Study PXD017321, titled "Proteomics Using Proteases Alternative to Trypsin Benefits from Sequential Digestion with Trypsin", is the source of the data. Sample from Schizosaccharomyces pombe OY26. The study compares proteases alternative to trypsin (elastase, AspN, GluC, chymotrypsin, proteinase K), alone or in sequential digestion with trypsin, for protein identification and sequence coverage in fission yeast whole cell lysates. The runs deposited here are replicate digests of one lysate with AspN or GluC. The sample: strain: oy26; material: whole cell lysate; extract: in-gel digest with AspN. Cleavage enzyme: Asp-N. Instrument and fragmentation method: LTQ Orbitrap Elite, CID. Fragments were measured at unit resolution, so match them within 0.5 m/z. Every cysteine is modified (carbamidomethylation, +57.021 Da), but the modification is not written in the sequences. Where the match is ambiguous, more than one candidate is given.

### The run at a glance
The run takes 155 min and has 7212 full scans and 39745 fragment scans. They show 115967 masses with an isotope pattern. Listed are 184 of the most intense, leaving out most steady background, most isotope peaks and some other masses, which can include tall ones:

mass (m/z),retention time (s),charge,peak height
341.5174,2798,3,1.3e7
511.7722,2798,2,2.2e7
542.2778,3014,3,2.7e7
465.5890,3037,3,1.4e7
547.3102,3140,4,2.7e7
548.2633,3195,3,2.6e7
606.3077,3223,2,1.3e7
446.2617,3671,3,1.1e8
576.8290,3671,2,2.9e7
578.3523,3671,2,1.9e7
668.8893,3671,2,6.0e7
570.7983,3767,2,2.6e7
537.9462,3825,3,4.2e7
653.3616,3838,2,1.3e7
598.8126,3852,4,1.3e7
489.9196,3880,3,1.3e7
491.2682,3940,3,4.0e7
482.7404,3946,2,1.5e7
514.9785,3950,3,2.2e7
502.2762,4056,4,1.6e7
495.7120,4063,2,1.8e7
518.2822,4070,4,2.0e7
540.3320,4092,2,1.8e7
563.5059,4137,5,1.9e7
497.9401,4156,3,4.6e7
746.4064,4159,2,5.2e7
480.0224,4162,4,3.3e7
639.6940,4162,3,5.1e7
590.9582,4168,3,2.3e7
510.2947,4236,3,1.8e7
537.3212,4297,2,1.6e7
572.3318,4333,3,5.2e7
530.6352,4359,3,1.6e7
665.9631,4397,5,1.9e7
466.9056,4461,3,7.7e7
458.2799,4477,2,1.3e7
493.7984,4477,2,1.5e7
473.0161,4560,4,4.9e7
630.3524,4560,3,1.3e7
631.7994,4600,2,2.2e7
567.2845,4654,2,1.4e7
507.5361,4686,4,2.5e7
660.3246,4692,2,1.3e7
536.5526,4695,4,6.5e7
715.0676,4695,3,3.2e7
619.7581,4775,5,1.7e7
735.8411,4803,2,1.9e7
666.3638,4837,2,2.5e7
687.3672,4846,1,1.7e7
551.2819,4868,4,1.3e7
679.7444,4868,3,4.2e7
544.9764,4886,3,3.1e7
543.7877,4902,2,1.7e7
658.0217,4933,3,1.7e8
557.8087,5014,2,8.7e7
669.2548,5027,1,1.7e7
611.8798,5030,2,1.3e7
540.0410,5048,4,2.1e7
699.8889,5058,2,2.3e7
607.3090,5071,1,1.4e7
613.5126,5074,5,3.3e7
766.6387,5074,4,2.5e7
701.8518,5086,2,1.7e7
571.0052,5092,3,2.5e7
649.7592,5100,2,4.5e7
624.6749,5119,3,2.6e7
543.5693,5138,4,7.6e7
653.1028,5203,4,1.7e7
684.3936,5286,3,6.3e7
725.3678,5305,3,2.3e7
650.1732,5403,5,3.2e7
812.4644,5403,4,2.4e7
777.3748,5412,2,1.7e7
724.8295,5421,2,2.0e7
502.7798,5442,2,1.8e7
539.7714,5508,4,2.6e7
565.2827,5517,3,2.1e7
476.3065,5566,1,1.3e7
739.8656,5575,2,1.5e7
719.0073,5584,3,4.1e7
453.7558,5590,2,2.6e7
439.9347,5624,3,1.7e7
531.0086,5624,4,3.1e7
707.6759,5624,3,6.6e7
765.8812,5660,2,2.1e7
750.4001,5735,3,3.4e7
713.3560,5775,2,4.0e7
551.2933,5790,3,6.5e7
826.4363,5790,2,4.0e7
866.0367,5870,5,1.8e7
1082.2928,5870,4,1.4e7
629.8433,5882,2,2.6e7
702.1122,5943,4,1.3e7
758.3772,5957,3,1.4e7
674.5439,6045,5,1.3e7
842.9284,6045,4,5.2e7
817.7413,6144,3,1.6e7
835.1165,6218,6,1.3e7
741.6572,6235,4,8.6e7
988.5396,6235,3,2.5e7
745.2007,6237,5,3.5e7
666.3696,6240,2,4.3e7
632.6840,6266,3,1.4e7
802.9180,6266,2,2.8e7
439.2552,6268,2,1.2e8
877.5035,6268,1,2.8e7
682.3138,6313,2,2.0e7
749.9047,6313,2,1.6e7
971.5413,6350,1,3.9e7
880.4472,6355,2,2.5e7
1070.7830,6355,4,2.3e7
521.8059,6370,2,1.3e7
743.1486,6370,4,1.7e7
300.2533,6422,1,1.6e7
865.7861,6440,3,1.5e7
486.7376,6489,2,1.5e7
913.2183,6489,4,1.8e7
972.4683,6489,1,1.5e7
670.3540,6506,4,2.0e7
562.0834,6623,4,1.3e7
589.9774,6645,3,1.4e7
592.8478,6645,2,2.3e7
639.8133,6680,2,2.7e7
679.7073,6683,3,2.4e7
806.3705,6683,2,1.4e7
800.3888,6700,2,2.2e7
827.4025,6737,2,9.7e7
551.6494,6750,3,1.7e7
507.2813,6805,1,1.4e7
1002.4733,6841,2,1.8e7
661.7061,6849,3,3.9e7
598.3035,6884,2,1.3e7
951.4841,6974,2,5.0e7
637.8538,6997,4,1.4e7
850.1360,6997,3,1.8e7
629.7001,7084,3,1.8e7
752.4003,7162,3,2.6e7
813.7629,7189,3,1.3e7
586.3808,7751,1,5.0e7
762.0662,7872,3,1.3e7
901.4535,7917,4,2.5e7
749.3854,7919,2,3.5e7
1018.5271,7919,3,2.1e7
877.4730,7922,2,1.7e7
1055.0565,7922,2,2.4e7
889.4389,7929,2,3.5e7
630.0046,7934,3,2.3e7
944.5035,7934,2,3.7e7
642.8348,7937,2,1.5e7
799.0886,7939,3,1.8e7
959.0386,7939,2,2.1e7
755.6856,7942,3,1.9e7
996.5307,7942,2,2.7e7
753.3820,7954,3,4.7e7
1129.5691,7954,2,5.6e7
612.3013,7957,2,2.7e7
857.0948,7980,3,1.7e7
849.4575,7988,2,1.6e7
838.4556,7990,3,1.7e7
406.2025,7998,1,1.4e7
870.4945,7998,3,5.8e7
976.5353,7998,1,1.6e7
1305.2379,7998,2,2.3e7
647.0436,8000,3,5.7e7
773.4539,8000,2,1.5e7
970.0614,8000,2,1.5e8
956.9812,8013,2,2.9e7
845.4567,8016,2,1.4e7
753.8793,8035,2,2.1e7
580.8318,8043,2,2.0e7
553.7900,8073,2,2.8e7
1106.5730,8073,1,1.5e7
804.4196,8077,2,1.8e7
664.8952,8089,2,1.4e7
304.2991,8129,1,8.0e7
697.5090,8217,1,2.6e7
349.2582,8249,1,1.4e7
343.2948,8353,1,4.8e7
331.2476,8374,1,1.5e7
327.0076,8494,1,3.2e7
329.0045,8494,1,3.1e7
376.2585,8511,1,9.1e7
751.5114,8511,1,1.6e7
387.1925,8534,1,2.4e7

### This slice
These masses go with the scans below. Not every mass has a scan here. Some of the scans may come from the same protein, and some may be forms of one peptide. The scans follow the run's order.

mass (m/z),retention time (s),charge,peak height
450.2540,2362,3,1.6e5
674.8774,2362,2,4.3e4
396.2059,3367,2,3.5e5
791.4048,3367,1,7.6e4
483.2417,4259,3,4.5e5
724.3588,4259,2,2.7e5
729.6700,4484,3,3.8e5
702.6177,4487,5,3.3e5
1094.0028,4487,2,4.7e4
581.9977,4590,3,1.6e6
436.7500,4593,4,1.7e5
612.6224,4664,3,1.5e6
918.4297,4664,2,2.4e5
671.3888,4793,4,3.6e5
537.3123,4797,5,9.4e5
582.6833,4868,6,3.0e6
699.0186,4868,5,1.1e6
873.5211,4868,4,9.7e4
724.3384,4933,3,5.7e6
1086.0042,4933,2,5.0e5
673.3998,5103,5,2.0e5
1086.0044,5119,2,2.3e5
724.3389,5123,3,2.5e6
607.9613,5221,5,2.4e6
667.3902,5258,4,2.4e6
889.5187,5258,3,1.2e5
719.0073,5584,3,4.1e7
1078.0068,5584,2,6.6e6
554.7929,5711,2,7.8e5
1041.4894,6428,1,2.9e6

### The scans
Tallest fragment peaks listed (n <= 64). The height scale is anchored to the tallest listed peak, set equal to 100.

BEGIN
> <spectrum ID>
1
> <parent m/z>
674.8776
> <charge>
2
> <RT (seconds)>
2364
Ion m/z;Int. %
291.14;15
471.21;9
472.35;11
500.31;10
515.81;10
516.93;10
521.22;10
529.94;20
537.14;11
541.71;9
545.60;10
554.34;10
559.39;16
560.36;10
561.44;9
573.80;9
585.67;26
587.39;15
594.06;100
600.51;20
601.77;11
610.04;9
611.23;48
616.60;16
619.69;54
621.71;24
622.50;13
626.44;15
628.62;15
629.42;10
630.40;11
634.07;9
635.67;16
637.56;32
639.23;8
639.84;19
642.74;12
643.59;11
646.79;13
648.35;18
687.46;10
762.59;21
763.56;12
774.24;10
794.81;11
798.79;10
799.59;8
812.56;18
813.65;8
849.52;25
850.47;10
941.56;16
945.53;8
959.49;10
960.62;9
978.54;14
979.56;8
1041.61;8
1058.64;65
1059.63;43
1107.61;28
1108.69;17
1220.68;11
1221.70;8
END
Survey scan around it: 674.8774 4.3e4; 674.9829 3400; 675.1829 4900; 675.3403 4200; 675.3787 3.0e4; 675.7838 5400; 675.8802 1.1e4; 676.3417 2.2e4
Leading candidate: KIEESPKFVKSG (0.99)
Assigned peaks: 291.14: y3, 762.59: y7, 849.52: y8, 978.54: y9, 1107.61: y10, 554.34: y10²⁺, 1220.68: y11, 611.23: y11²⁺, 500.31: b4, 587.39: b5, 812.56: b7, 959.49: b8, 1058.64: b9, 594.06: b10²⁺, 637.56: b11²⁺, 941.56: b8-H2O, 1041.61: b9-NH3, 472.35: a4, 559.39: a5, 763.56: y7 isotope, 813.65: b7 isotope, 850.47: y8 isotope, 979.56: y9 isotope, 1059.63: b9 isotope, 1108.69: y10 isotope, 1221.70: y11 isotope

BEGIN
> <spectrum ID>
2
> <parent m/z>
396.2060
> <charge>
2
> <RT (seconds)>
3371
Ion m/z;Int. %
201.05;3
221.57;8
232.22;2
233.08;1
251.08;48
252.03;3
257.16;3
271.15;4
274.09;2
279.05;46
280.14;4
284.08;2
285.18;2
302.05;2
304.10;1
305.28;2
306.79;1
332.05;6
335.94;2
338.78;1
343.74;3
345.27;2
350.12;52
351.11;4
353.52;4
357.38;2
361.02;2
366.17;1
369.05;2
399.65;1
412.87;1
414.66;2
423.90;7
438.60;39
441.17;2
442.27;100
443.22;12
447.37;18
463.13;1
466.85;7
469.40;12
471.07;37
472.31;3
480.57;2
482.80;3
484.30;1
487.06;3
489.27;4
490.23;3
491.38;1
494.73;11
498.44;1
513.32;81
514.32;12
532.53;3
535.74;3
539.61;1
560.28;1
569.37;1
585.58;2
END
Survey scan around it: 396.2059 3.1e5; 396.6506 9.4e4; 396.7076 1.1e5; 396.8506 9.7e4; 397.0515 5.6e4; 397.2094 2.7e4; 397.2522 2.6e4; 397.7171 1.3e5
Leading candidate: DYAPLGR (0.99)
Assigned peaks: 345.27: y3, 442.27: y4, 513.32: y5, 257.16: y5²⁺, 279.05: b2, 350.12: b3, 447.37: b4, 332.05: b3-H2O, 251.08: a2, 351.11: b3 isotope, 443.22: y4 isotope, 514.32: y5 isotope

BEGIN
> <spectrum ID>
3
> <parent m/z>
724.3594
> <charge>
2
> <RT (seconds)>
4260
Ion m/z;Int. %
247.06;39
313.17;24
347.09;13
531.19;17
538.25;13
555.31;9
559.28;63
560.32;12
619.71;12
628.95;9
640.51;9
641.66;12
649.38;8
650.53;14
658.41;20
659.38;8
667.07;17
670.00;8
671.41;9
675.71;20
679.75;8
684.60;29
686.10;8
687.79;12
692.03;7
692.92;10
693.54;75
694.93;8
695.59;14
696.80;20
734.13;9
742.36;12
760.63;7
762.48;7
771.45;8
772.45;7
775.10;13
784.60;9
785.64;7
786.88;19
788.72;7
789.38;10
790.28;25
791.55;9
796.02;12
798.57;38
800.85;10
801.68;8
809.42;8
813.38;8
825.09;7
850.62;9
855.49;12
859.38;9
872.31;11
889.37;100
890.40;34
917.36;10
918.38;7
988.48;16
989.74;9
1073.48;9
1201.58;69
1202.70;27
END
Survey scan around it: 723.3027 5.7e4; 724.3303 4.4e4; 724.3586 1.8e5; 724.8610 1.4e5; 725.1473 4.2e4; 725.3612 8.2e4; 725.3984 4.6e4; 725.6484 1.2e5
Leading candidate: DACIAKMVPSKPM (0.99)
Assigned peaks: 247.06: y2, 559.28: y5, 658.41: y6, 789.38: y7, 917.36: y8, 988.48: y9, 667.07: y12²⁺, 347.09: b3, 531.19: b5, 790.28: b7, 889.37: b8, 1073.48: b10, 1201.58: b11, 872.31: b8-NH3, 762.48: a7, 560.32: y5 isotope, 890.40: b8 isotope, 918.38: y8 isotope, 1202.70: b11 isotope

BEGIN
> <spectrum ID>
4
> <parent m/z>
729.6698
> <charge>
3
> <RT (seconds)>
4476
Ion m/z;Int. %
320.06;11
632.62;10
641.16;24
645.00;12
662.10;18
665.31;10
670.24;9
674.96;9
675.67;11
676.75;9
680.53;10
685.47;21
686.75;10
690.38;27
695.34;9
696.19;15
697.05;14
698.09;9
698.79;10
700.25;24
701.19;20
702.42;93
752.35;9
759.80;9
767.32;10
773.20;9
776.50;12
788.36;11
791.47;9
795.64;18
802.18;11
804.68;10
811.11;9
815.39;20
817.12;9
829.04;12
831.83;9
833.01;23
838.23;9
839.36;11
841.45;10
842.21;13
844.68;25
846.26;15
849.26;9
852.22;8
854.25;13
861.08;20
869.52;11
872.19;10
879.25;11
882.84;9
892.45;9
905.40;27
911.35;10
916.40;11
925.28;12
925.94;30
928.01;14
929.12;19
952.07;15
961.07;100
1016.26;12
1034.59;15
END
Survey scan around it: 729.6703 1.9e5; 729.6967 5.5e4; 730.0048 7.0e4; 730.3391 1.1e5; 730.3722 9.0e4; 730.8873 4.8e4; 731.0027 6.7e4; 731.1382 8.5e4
Leading candidate: DACIAKM(+15.99)VPSKPM(+15.99)CVEAFT (0.90)
Assigned peaks: 829.04: y14²⁺, 905.40: b8, 861.08: b15²⁺, 961.07: b17²⁺, 1034.59: b18²⁺, 788.36: b7-H2O

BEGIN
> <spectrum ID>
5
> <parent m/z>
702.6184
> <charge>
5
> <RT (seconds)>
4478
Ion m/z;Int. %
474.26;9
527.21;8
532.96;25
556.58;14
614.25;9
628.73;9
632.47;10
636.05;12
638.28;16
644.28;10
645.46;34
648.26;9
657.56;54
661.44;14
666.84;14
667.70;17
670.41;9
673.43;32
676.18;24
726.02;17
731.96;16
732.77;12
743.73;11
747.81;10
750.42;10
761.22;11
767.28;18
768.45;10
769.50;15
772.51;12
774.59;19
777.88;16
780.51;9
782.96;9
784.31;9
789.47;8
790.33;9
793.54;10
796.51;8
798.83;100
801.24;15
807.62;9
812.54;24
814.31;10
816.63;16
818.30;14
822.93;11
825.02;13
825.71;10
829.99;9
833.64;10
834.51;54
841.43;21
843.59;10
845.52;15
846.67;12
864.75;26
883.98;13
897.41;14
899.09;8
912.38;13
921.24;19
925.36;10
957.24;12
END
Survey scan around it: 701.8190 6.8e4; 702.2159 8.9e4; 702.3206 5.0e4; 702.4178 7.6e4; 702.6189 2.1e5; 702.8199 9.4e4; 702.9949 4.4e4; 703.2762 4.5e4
Leading candidate: DM(+15.99)RQTVAVGVIKAVEKVAPGAAKVTKAAVKAGAKK as its M+2 isotope (0.90)
Assigned peaks: 474.26: y5, 772.51: y8, 843.59: y9, 798.83: y17²⁺, 834.51: y18²⁺, 648.26: b5, 818.30: b7, 921.24: b17²⁺ or y29³⁺

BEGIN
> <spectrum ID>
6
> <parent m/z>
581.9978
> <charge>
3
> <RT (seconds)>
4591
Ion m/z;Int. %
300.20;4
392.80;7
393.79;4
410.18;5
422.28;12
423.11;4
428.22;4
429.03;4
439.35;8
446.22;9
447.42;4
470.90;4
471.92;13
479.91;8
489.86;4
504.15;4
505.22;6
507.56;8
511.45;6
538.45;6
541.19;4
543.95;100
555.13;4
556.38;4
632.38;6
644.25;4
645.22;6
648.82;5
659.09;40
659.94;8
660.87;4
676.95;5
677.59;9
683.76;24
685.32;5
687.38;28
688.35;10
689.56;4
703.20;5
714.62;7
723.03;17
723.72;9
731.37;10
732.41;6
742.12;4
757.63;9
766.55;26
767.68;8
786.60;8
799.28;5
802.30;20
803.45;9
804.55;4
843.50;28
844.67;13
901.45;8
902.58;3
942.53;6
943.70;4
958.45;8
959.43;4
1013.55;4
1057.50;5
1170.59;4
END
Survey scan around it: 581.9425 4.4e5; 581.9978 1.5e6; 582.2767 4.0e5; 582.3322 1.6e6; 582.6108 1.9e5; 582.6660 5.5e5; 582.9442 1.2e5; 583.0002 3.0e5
Leading candidate: DMRQTVAVGVIKAVEK (0.99)
Assigned peaks: 446.22: y4, 687.38: y6, 786.60: y7, 843.50: y8, 422.28: y8²⁺, 942.53: y9, 471.92: y9²⁺, 1013.55: y10, 507.56: y10²⁺, 543.95: y15³⁺, 632.38: b5, 731.37: b6, 802.30: b7, 901.45: b8, 958.45: b9, 479.91: b9²⁺, 1057.50: b10, 1170.59: b11, 685.32: b13²⁺, 428.22: y4-H2O, 556.38: y5-H2O, 688.35: y6 isotope, 732.41: b6 isotope, 803.45: b7 isotope, 844.67: y8 isotope, 902.58: b8 isotope, 943.70: y9 isotope, 959.43: b9 isotope

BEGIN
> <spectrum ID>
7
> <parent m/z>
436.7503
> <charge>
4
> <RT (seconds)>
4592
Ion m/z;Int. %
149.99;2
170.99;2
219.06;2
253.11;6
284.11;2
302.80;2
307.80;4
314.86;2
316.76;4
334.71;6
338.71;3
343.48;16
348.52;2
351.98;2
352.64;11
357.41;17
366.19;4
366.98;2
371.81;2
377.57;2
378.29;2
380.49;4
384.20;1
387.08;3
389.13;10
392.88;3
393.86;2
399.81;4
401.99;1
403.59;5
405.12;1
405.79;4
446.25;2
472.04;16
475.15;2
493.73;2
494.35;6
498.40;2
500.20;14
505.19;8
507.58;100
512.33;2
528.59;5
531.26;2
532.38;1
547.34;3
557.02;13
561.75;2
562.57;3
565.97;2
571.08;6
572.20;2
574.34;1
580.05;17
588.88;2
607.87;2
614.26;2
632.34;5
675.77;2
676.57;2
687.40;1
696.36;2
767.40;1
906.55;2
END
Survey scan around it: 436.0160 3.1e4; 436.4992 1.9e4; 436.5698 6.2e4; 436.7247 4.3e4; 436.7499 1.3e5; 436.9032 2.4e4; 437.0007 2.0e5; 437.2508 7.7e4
The same neutral mass as scan 6, in a different charge state and at about the same time. The peaks in common include that scan's b5, y4, y9²⁺ and y10²⁺.
Leading candidate: DMRQTVAVGVIKAVEK (0.99)
Assigned peaks: 446.25: y4, 472.04: y9²⁺, 507.58: y10²⁺, 557.02: y11²⁺, 500.20: y14³⁺, 632.34: b5, 614.26: b5-H2O, 357.41: b6-H2O²⁺ or y3-H2O

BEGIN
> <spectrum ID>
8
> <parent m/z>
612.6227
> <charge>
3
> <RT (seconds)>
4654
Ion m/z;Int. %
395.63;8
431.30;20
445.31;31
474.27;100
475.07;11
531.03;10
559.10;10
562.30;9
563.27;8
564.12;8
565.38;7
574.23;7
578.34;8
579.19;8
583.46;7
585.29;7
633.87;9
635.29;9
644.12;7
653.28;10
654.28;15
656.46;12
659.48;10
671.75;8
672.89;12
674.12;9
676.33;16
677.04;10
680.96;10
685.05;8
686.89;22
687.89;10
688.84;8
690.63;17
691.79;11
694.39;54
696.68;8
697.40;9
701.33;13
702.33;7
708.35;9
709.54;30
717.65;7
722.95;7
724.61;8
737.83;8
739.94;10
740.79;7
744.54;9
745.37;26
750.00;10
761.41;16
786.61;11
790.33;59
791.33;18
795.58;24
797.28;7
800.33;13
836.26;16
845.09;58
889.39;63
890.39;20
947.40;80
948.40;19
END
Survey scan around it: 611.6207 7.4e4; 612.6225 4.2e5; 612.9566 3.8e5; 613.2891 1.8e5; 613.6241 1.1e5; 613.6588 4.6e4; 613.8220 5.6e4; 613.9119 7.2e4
Relative to scan 3, this peptide measures about 388.14 Da heavier. Recurring here: scan 3's b7 and b8. Moved by the same mass: scan 3's y2 to 635.29 (y5 here), y5 to 947.40 (y8 here).
Leading candidate: DACIAKMVPSKPMCVE (0.99)
Assigned peaks: 635.29: y5, 947.40: y8, 474.27: y8²⁺, 653.28: y11²⁺, 790.33: b7, 889.39: b8, 445.31: b8²⁺, 795.58: b14²⁺, 845.09: b15²⁺, 745.37: y13²⁺ or y6-H2O, 791.33: b7 isotope, 890.39: b8 isotope, 948.40: y8 isotope

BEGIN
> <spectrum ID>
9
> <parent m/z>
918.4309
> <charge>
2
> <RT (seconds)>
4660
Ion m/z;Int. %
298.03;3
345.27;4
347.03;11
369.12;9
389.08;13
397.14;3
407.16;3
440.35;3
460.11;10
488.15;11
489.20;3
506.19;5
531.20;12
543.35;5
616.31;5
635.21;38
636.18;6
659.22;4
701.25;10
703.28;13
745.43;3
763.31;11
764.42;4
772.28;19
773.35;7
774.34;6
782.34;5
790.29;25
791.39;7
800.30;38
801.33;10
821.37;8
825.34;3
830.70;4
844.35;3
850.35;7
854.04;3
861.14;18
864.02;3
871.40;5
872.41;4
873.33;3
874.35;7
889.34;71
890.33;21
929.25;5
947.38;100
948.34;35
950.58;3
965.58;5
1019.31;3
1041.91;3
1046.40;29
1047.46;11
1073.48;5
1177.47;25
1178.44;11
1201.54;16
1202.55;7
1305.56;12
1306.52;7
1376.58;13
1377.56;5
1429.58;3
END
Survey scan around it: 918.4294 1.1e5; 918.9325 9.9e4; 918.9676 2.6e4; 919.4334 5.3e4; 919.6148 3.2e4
Same neutral mass as scan 8, at another charge and at about the same time. Recurring here: that scan's b7, b8, y5 and y8.
Leading candidate: DACIAKMVPSKPMCVE (0.99)
Assigned peaks: 407.16: y3, 635.21: y5, 763.31: y6, 850.35: y7, 947.38: y8, 1046.40: y9, 1177.47: y10, 1305.56: y11, 1376.58: y12, 825.34: y14²⁺, 861.14: y15²⁺, 347.03: b3, 460.11: b4, 531.20: b5, 659.22: b6, 790.29: b7, 889.34: b8, 1073.48: b10, 1201.54: b11, 1429.58: b13, 389.08: y3-H2O, 772.28: b7-H2O, 871.40: b8-H2O, 636.18: y5 isotope, 764.42: y6 isotope, 791.39: b7 isotope, 890.33: b8 isotope, 948.34: y8 isotope, 1047.46: y9 isotope, 1178.44: y10 isotope, 1202.55: b11 isotope, 1306.52: y11 isotope, 1377.56: y12 isotope

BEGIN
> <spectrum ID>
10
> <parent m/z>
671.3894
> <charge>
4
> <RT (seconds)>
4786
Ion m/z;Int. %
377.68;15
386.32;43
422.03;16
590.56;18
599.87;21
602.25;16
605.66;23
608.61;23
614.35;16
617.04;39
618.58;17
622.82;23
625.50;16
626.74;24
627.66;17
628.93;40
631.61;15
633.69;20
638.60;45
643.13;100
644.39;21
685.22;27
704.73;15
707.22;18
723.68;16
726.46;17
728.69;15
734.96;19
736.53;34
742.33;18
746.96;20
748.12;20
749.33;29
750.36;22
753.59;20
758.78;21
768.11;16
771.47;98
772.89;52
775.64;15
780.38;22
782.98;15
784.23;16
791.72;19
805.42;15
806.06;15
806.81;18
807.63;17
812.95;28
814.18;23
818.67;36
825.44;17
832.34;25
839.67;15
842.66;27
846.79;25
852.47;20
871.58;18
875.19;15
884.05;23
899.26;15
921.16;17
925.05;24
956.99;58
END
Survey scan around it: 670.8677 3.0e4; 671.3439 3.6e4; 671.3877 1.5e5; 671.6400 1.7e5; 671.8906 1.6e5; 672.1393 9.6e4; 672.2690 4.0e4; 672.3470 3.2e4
Leading candidate: DM(+15.99)RQTVAVGVIKAVEKVAPGAAKVTK (0.99)
Assigned peaks: 771.47: y8, 386.32: y8²⁺, 842.66: y9, 749.33: y15²⁺, 818.67: b7, 871.58: b16²⁺, 921.16: b17²⁺, 956.99: b18²⁺

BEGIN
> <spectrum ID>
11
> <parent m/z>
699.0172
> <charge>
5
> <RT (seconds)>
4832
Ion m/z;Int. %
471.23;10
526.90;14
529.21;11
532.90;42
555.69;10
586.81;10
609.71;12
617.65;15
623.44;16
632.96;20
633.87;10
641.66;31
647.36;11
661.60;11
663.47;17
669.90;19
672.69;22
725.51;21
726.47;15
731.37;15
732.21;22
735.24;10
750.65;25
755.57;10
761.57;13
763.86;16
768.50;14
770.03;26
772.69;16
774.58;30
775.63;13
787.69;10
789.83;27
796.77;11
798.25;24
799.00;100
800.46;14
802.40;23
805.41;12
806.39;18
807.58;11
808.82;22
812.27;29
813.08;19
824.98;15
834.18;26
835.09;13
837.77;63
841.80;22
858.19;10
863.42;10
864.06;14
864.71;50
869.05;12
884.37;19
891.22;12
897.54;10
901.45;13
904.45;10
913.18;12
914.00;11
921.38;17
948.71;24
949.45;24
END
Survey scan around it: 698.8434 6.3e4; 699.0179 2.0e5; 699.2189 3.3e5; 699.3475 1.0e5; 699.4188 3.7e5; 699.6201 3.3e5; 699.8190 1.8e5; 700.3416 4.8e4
Against scan 6, this peptide measures about 1747.08 Da heavier. Shared peaks include scan 6's b6, b7 and b8.
Leading candidate: DMRQTVAVGVIKAVEKVAPGAAKVTKAAVKAGAKK (0.90)
Assigned peaks: 799.00: y17²⁺, 532.90: y17³⁺, 834.18: y18²⁺, 864.71: y27³⁺, 731.37: b6, 802.40: b7, 901.45: b8, 913.18: b17²⁺, 948.71: b18²⁺, 774.58: y24³⁺ or b23³⁺

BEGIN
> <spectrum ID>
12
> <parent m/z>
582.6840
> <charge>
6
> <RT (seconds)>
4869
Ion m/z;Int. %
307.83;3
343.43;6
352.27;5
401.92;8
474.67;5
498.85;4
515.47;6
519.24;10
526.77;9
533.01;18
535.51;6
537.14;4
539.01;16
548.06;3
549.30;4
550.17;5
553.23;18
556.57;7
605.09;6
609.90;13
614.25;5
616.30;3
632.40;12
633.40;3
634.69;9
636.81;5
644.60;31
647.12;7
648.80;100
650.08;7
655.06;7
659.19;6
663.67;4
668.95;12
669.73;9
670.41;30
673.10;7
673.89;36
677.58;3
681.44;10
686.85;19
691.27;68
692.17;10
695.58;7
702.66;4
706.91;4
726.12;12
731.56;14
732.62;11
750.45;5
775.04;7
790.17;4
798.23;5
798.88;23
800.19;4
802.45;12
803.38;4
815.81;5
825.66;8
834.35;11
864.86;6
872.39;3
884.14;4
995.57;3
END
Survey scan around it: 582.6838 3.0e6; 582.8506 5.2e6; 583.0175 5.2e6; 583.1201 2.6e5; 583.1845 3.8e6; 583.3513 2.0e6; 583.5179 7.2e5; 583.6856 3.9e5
Same neutral mass as scan 11, at another charge. The peaks in common include that scan's b7, y17²⁺, y17³⁺ and y18²⁺.
Leading candidate: DMRQTVAVGVIKAVEKVAPGAAKVTKAAVKAGAKK (0.90)
Assigned peaks: 798.88: y17²⁺, 533.01: y17³⁺, 834.35: y18²⁺, 632.40: b5, 802.45: b7, 731.56: b6 or b22³⁺, 633.40: b5 isotope, 803.38: b7 isotope

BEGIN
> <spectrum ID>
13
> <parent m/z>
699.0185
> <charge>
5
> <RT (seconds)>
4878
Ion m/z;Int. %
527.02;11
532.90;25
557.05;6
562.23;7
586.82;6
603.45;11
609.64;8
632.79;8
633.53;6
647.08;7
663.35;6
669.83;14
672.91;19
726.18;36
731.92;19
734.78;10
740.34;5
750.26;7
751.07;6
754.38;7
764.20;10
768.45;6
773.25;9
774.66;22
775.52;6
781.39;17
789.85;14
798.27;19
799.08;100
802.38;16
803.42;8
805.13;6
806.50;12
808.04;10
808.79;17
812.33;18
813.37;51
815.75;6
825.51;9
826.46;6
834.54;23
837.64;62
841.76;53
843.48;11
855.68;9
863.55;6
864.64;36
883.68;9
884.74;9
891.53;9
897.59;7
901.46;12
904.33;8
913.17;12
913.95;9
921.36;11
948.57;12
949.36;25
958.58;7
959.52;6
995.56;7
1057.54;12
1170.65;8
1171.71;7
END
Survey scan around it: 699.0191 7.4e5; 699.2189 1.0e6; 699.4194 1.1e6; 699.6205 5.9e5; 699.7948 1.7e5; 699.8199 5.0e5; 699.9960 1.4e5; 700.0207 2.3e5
The same precursor as scan 11. The peaks in common include that scan's b7, b8, b17²⁺, b18²⁺, y17³⁺ and y27³⁺.
Leading candidate: DMRQTVAVGVIKAVEKVAPGAAKVTKAAVKAGAKK (0.90)
Assigned peaks: 843.48: y9, 532.90: y17³⁺, 812.33: y25³⁺, 864.64: y27³⁺, 802.38: b7, 901.46: b8, 958.58: b9, 1057.54: b10, 1170.65: b11, 863.55: b16²⁺, 913.17: b17²⁺, 948.57: b18²⁺, 883.68: y19²⁺ or b26³⁺, 803.42: b7 isotope, 959.52: b9 isotope

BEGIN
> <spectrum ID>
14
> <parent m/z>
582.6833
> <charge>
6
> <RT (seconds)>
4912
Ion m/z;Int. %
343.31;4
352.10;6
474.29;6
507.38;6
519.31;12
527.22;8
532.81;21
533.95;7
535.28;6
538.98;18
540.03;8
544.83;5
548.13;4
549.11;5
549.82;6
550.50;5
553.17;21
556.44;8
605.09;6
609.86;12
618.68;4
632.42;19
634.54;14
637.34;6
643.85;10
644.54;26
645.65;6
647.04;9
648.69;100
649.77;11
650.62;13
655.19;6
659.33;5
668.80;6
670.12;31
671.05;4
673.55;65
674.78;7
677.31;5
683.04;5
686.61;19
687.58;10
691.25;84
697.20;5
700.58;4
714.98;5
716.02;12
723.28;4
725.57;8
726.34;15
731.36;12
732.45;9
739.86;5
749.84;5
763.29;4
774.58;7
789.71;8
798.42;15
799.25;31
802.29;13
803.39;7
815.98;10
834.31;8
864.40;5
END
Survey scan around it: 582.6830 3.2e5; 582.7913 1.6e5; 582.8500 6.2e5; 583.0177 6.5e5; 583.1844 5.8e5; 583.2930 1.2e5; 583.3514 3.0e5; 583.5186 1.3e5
Same precursor as scan 12. The peaks in common include that scan's b7, y17²⁺ and y17³⁺.
Leading candidate: DMRQTVAVGVIKAVEKVAPGAAKVTKAAVKAGAKK (0.90)
Assigned peaks: 474.29: y5, 798.42: y17²⁺, 532.81: y17³⁺, 731.36: b6, 802.29: b7, 632.42: b5 or y20³⁺, 803.39: b7 isotope

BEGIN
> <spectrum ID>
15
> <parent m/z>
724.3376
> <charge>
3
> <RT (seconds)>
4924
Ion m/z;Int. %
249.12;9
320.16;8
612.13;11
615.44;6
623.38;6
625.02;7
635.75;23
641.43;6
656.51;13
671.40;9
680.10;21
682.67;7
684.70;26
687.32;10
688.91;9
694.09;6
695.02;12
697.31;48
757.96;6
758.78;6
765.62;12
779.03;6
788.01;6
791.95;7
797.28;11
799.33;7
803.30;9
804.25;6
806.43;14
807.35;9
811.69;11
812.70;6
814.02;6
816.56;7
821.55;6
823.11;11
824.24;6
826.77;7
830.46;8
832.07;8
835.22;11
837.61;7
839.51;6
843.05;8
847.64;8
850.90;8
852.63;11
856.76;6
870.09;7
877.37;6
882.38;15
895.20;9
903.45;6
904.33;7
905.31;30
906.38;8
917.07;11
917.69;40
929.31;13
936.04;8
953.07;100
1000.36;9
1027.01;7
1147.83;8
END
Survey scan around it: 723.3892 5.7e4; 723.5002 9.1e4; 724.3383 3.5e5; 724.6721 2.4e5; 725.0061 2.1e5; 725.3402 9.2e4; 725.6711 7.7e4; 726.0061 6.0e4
Leading candidate: DACIAKM(+15.99)VPSKPMCVEAFT (0.90)
Assigned peaks: 856.76: y15²⁺, 806.43: b7, 905.31: b8, 803.30: b14²⁺, 917.69: b16²⁺, 612.13: b16³⁺, 953.07: b17²⁺, 635.75: b17³⁺, 249.12: y2-H2O, 320.16: y3-H2O, 641.43: b6-H2O, 807.35: b7 isotope, 906.38: b8 isotope

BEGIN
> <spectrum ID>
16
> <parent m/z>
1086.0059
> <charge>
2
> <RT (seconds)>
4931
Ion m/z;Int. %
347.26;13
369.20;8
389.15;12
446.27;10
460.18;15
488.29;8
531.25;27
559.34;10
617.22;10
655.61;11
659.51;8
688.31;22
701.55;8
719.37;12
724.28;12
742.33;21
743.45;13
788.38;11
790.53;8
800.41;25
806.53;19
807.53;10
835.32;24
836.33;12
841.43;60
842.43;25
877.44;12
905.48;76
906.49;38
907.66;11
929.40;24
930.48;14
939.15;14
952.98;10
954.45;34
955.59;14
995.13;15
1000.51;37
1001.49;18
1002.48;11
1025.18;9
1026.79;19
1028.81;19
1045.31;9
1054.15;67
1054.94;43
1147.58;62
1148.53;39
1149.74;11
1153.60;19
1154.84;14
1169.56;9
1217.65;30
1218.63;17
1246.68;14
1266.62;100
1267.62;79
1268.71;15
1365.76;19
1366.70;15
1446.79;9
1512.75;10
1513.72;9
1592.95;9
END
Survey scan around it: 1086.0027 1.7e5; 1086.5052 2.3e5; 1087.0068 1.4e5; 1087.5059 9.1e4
Same neutral mass as scan 15, in a different charge state and at about the same time. Recurring here: scan 15's b7, b8 and b17²⁺.
Leading candidate: DACIAKM(+15.99)VPSKPMCVEAFT (0.99)
Assigned peaks: 954.45: y8, 1169.56: y10, 1266.62: y11, 1365.76: y12, 1512.75: y13, 1028.81: y18²⁺, 347.26: b3, 460.18: b4, 531.25: b5, 659.51: b6, 806.53: b7, 905.48: b8, 1217.65: b11, 952.98: b17²⁺, 788.38: b7-H2O, 877.44: a8, 807.53: b7 isotope, 906.49: b8 isotope, 955.59: y8 isotope, 1218.63: b11 isotope, 1267.62: y11 isotope, 1366.70: y12 isotope, 1513.72: y13 isotope

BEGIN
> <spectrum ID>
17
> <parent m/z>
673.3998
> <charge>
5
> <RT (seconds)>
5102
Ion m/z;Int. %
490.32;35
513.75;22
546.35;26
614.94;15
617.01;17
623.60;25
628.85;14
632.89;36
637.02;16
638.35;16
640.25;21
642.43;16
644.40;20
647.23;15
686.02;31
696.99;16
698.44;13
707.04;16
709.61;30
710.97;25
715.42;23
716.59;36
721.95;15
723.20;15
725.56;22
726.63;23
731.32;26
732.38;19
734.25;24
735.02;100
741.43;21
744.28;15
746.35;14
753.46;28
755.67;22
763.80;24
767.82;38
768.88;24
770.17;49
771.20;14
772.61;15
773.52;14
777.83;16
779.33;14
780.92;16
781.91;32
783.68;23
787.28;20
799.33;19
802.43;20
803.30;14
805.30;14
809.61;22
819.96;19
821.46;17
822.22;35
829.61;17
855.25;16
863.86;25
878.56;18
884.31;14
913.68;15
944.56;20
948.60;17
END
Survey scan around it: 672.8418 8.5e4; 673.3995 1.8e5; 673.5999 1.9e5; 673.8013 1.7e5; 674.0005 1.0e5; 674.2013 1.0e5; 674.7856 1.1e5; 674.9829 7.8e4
Compared with scan 11, this peptide measures about 128.09 Da lighter. The peaks in common include that scan's b6 and b7. Shifted by that mass, divided by the ion's charge: that scan's y18²⁺ to 770.17 (y17²⁺ here).
Leading candidate: DMRQTVAVGVIKAVEKVAPGAAKVTKAAVKAGAK (0.90)
Assigned peaks: 644.40: y7, 715.42: y8, 944.56: y10, 770.17: y17²⁺, 731.32: b6, 802.43: b7, 735.02: b14²⁺

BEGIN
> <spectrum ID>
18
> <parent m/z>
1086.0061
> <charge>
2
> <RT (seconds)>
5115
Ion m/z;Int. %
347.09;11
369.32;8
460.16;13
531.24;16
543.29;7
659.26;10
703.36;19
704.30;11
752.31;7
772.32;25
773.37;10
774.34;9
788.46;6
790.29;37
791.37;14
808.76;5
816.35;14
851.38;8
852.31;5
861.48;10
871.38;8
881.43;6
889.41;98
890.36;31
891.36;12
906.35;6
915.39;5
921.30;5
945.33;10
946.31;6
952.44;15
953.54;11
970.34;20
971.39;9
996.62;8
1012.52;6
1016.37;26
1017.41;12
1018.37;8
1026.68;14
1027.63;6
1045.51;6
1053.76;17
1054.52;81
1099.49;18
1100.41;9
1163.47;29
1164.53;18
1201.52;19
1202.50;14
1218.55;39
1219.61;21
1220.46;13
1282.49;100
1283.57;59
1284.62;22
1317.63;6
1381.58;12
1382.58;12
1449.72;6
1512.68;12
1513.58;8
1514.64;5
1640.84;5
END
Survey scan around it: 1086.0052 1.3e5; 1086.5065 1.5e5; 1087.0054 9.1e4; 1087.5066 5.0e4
Same precursor as scan 16, but 3 min later. A modification may sit on another residue here, which would move the fragments between the two sites. The peaks in common include that scan's b3, b4, b5, b6 and y13.
Leading candidate: DACIAKMVPSKPM(+15.99)CVEAFT (0.90)
Assigned peaks: 970.34: y8, 1282.49: y11, 1381.58: y12, 1512.68: y13, 1640.84: y14, 347.09: b3, 460.16: b4, 531.24: b5, 659.26: b6, 790.29: b7, 889.41: b8, 1201.52: b11, 772.32: b7-H2O, 871.38: b8-H2O, 1045.51: a10, 791.37: b7 isotope, 890.36: b8 isotope, 971.39: y8 isotope, 1202.50: b11 isotope, 1283.57: y11 isotope, 1382.58: y12 isotope, 1513.58: y13 isotope

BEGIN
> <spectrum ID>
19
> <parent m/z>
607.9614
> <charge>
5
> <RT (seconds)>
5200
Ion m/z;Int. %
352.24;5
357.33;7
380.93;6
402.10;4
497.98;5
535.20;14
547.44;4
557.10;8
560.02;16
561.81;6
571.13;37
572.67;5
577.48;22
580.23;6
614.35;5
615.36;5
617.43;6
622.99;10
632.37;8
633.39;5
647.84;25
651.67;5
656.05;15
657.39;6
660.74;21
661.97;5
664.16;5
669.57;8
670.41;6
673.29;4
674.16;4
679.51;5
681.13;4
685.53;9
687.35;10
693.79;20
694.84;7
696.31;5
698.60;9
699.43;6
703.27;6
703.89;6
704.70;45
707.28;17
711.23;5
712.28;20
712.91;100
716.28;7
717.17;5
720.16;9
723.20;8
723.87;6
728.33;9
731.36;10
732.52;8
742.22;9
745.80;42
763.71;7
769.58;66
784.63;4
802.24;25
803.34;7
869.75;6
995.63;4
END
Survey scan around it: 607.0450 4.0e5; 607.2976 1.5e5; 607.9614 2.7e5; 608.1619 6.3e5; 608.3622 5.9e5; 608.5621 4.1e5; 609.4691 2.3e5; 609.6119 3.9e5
Against scan 11, this peptide measures about 455.28 Da lighter. The peaks in common include that scan's b6. Shifted by that mass, divided by the ion's charge: scan 11's b17²⁺ to 685.53 (b13²⁺ here), y17²⁺ to 571.13 (y12²⁺ here), y27³⁺ to 712.91 (y22³⁺ here).
Leading candidate: DMRQTVAVGVIKAVEKVAPGAAKVTKAAVK (0.99)
Assigned peaks: 617.43: y6, 571.13: y12²⁺, 656.05: y14²⁺, 720.16: y15²⁺, 869.75: y18²⁺, 622.99: y19³⁺, 660.74: y20³⁺, 693.79: y21³⁺, 712.91: y22³⁺, 745.80: y23³⁺, 769.58: y24³⁺, 632.37: b5, 731.36: b6, 685.53: b13²⁺, 698.60: y7-H2O, 802.24: b7 or y25³⁺

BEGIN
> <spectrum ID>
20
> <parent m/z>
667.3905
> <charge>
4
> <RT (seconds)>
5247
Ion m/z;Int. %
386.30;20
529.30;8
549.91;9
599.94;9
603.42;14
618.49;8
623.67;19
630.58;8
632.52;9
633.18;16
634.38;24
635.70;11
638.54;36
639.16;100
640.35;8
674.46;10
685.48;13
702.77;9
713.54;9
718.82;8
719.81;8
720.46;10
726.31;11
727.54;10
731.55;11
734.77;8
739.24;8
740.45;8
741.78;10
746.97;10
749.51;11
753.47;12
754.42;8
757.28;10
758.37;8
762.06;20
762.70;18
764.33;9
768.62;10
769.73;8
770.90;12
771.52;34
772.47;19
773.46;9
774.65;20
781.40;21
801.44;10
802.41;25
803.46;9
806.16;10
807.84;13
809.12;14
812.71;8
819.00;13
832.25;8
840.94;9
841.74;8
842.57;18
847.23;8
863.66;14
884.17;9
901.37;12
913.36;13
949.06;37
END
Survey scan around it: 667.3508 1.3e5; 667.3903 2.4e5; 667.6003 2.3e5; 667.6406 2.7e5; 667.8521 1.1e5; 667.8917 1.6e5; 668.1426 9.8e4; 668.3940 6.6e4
Against scan 10, the neutral mass is about 16.00 Da lighter. Recurring here: scan 10's y8 and y9. Shifted by that mass, divided by the ion's charge: scan 10's b7 to 802.41, b16²⁺ to 863.66, b17²⁺ to 913.36.
Leading candidate: DMRQTVAVGVIKAVEKVAPGAAKVTK (0.99)
Assigned peaks: 674.46: y7, 771.52: y8, 842.57: y9, 802.41: b7, 901.37: b8, 734.77: b14²⁺, 863.66: b16²⁺, 913.36: b17²⁺, 772.47: y8 isotope, 803.46: b7 isotope

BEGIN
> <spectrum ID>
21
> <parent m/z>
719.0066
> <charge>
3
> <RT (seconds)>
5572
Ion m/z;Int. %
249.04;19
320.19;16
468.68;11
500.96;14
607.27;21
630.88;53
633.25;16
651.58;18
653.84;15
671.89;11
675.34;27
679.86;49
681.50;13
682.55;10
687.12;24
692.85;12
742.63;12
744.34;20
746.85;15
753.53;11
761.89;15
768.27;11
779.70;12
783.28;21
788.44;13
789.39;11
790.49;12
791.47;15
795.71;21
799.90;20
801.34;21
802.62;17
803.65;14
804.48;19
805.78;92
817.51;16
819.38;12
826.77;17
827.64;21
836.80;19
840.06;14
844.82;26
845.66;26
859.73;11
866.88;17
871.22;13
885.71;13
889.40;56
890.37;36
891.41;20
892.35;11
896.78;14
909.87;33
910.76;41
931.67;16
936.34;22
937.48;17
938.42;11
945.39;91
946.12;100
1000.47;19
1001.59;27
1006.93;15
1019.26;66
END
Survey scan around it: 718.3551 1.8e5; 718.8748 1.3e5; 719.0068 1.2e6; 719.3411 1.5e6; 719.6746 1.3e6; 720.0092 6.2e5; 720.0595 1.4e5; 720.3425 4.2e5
Against scan 15, the neutral mass is about 15.99 Da lighter. Moved by the same mass, divided by the ion's charge: that scan's b7 to 790.49, b8 to 889.40, b14²⁺ to 795.71, b16²⁺ to 909.87, b17²⁺ to 945.39.
Leading candidate: DACIAKMVPSKPMCVEAFT (0.90)
Assigned peaks: 790.49: b7, 889.40: b8, 795.71: b14²⁺, 844.82: b15²⁺, 909.87: b16²⁺, 945.39: b17²⁺, 320.19: y3-H2O, 890.37: b8 isotope

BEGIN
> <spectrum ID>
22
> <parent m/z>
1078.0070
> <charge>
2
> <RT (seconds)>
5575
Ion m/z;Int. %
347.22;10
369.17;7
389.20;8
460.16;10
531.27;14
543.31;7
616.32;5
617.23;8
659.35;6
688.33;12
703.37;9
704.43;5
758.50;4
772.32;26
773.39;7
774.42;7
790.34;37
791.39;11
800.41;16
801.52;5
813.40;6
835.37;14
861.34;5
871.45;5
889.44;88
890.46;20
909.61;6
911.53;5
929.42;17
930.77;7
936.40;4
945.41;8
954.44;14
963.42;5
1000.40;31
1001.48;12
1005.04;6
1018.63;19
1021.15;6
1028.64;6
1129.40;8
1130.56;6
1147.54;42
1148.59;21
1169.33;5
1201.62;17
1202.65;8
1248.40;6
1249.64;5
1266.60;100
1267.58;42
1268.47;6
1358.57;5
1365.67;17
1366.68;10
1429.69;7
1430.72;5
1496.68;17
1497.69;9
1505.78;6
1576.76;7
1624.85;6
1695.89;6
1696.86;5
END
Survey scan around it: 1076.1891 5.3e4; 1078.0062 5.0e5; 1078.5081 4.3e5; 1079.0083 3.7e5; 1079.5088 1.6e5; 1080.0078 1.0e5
Same neutral mass as scan 21, in a different charge state and at about the same time. Recurring here: scan 21's b7, b8 and b17²⁺.
Leading candidate: DACIAKMVPSKPMCVEAFT (0.99)
Assigned peaks: 954.44: y8, 1266.60: y11, 1365.67: y12, 1496.68: y13, 1624.85: y14, 1695.89: y15, 347.22: b3, 460.16: b4, 531.27: b5, 659.35: b6, 790.34: b7, 889.44: b8, 1201.62: b11, 1429.69: b13, 945.41: b17²⁺, 1018.63: b18²⁺, 936.40: y8-H2O, 772.32: b7-H2O, 871.45: b8-H2O, 791.39: b7 isotope, 890.46: b8 isotope, 1202.65: b11 isotope, 1267.58: y11 isotope, 1366.68: y12 isotope, 1430.72: b13 isotope, 1497.69: y13 isotope, 1696.86: y15 isotope

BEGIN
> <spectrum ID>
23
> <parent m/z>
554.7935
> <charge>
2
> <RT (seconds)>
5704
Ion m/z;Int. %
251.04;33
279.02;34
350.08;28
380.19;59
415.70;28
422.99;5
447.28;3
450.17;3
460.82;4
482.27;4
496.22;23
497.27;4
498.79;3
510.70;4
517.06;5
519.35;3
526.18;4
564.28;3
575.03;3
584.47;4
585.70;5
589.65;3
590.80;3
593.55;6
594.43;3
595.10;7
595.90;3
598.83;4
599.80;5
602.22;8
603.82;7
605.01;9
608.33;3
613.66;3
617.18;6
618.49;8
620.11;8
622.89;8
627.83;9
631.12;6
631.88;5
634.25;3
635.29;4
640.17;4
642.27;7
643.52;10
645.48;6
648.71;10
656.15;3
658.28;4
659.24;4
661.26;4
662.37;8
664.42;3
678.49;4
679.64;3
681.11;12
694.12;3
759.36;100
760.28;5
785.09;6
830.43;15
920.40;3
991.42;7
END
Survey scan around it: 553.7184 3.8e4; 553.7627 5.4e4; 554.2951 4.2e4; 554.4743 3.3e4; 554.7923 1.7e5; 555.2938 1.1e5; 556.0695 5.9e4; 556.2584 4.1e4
Relative to scan 2, the neutral mass is about 317.17 Da heavier. Recurring here: scan 2's b2, b3 and b4. Moved by the same mass, divided by the ion's charge: scan 2's y3 to 662.37 (y6 here), y4 to 759.36 (y7 here), y5 to 830.43 (y8 here), y5²⁺ to 415.70 (y8²⁺ here).
Leading candidate: DYAPLGRFAV (0.99)
Assigned peaks: 662.37: y6, 759.36: y7, 380.19: y7²⁺, 830.43: y8, 415.70: y8²⁺, 279.02: b2, 350.08: b3, 447.28: b4, 617.18: b6, 920.40: b8, 991.42: b9, 496.22: b9²⁺, 251.04: a2, 760.28: y7 isotope

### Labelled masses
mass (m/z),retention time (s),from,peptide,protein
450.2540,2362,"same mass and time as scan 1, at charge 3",KIEESPKFVKSG,tef101 (or a close relative)
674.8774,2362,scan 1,KIEESPKFVKSG,tef101 (or a close relative)
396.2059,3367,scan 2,DYAPLGR,tef101 (or a close relative)
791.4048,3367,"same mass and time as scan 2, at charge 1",DYAPLGR,tef101 (or a close relative)
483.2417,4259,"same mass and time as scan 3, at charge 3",DACIAKMVPSKPM,tef101 (or a close relative)
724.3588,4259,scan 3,DACIAKMVPSKPM,tef101 (or a close relative)
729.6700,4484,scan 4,DACIAKM(+15.99)VPSKPM(+15.99)CVEAFT,tef101 (or a close relative)
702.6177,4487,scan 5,DM(+15.99)RQTVAVGVIKAVEKVAPGAAKVTKAAVKAGAKK as its M+2 isotope,tef101 (or a close relative)
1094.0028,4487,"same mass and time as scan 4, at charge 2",DACIAKM(+15.99)VPSKPM(+15.99)CVEAFT,tef101 (or a close relative)
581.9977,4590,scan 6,DMRQTVAVGVIKAVEK,tef101 (or a close relative)
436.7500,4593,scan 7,DMRQTVAVGVIKAVEK,tef101 (or a close relative)
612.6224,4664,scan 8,DACIAKMVPSKPMCVE,tef101 (or a close relative)
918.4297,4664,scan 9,DACIAKMVPSKPMCVE,tef101 (or a close relative)
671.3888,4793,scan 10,DM(+15.99)RQTVAVGVIKAVEKVAPGAAKVTK,tef101 (or a close relative)
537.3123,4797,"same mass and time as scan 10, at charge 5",DM(+15.99)RQTVAVGVIKAVEKVAPGAAKVTK,tef101 (or a close relative)
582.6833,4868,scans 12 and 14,DMRQTVAVGVIKAVEKVAPGAAKVTKAAVKAGAKK,tef101 (or a close relative)
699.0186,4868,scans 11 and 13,DMRQTVAVGVIKAVEKVAPGAAKVTKAAVKAGAKK,tef101 (or a close relative)
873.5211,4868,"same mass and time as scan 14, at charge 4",DMRQTVAVGVIKAVEKVAPGAAKVTKAAVKAGAKK,tef101 (or a close relative)
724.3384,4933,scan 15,DACIAKM(+15.99)VPSKPMCVEAFT,tef101 (or a close relative)
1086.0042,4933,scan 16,DACIAKM(+15.99)VPSKPMCVEAFT,tef101 (or a close relative)
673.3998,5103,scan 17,DMRQTVAVGVIKAVEKVAPGAAKVTKAAVKAGAK,tef101 (or a close relative)
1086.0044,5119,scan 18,DACIAKMVPSKPM(+15.99)CVEAFT,tef101 (or a close relative)
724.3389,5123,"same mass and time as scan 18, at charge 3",DACIAKMVPSKPM(+15.99)CVEAFT,tef101 (or a close relative)
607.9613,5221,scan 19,DMRQTVAVGVIKAVEKVAPGAAKVTKAAVK,tef101 (or a close relative)
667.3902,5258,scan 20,DMRQTVAVGVIKAVEKVAPGAAKVTK,tef101 (or a close relative)
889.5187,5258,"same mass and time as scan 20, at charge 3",DMRQTVAVGVIKAVEKVAPGAAKVTK,tef101 (or a close relative)
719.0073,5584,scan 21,DACIAKMVPSKPMCVEAFT,tef101 (or a close relative)
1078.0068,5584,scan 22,DACIAKMVPSKPMCVEAFT,tef101 (or a close relative)
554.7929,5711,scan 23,DYAPLGRFAV,tef101 (or a close relative)
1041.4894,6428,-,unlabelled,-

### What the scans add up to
- Scans 1, 2, 3, 4, 5, 6, 7, 8, 9, 10, 11, 12, 13, 14, 15, 16, 17, 18, 19, 20, 21, 22 and 23: 11 peptides of Elongation factor 1-alpha-A (tef101, P0CT53). These scans cover residues 384-424 and 426-460 of its 460 residues. Each could also come from a close relative.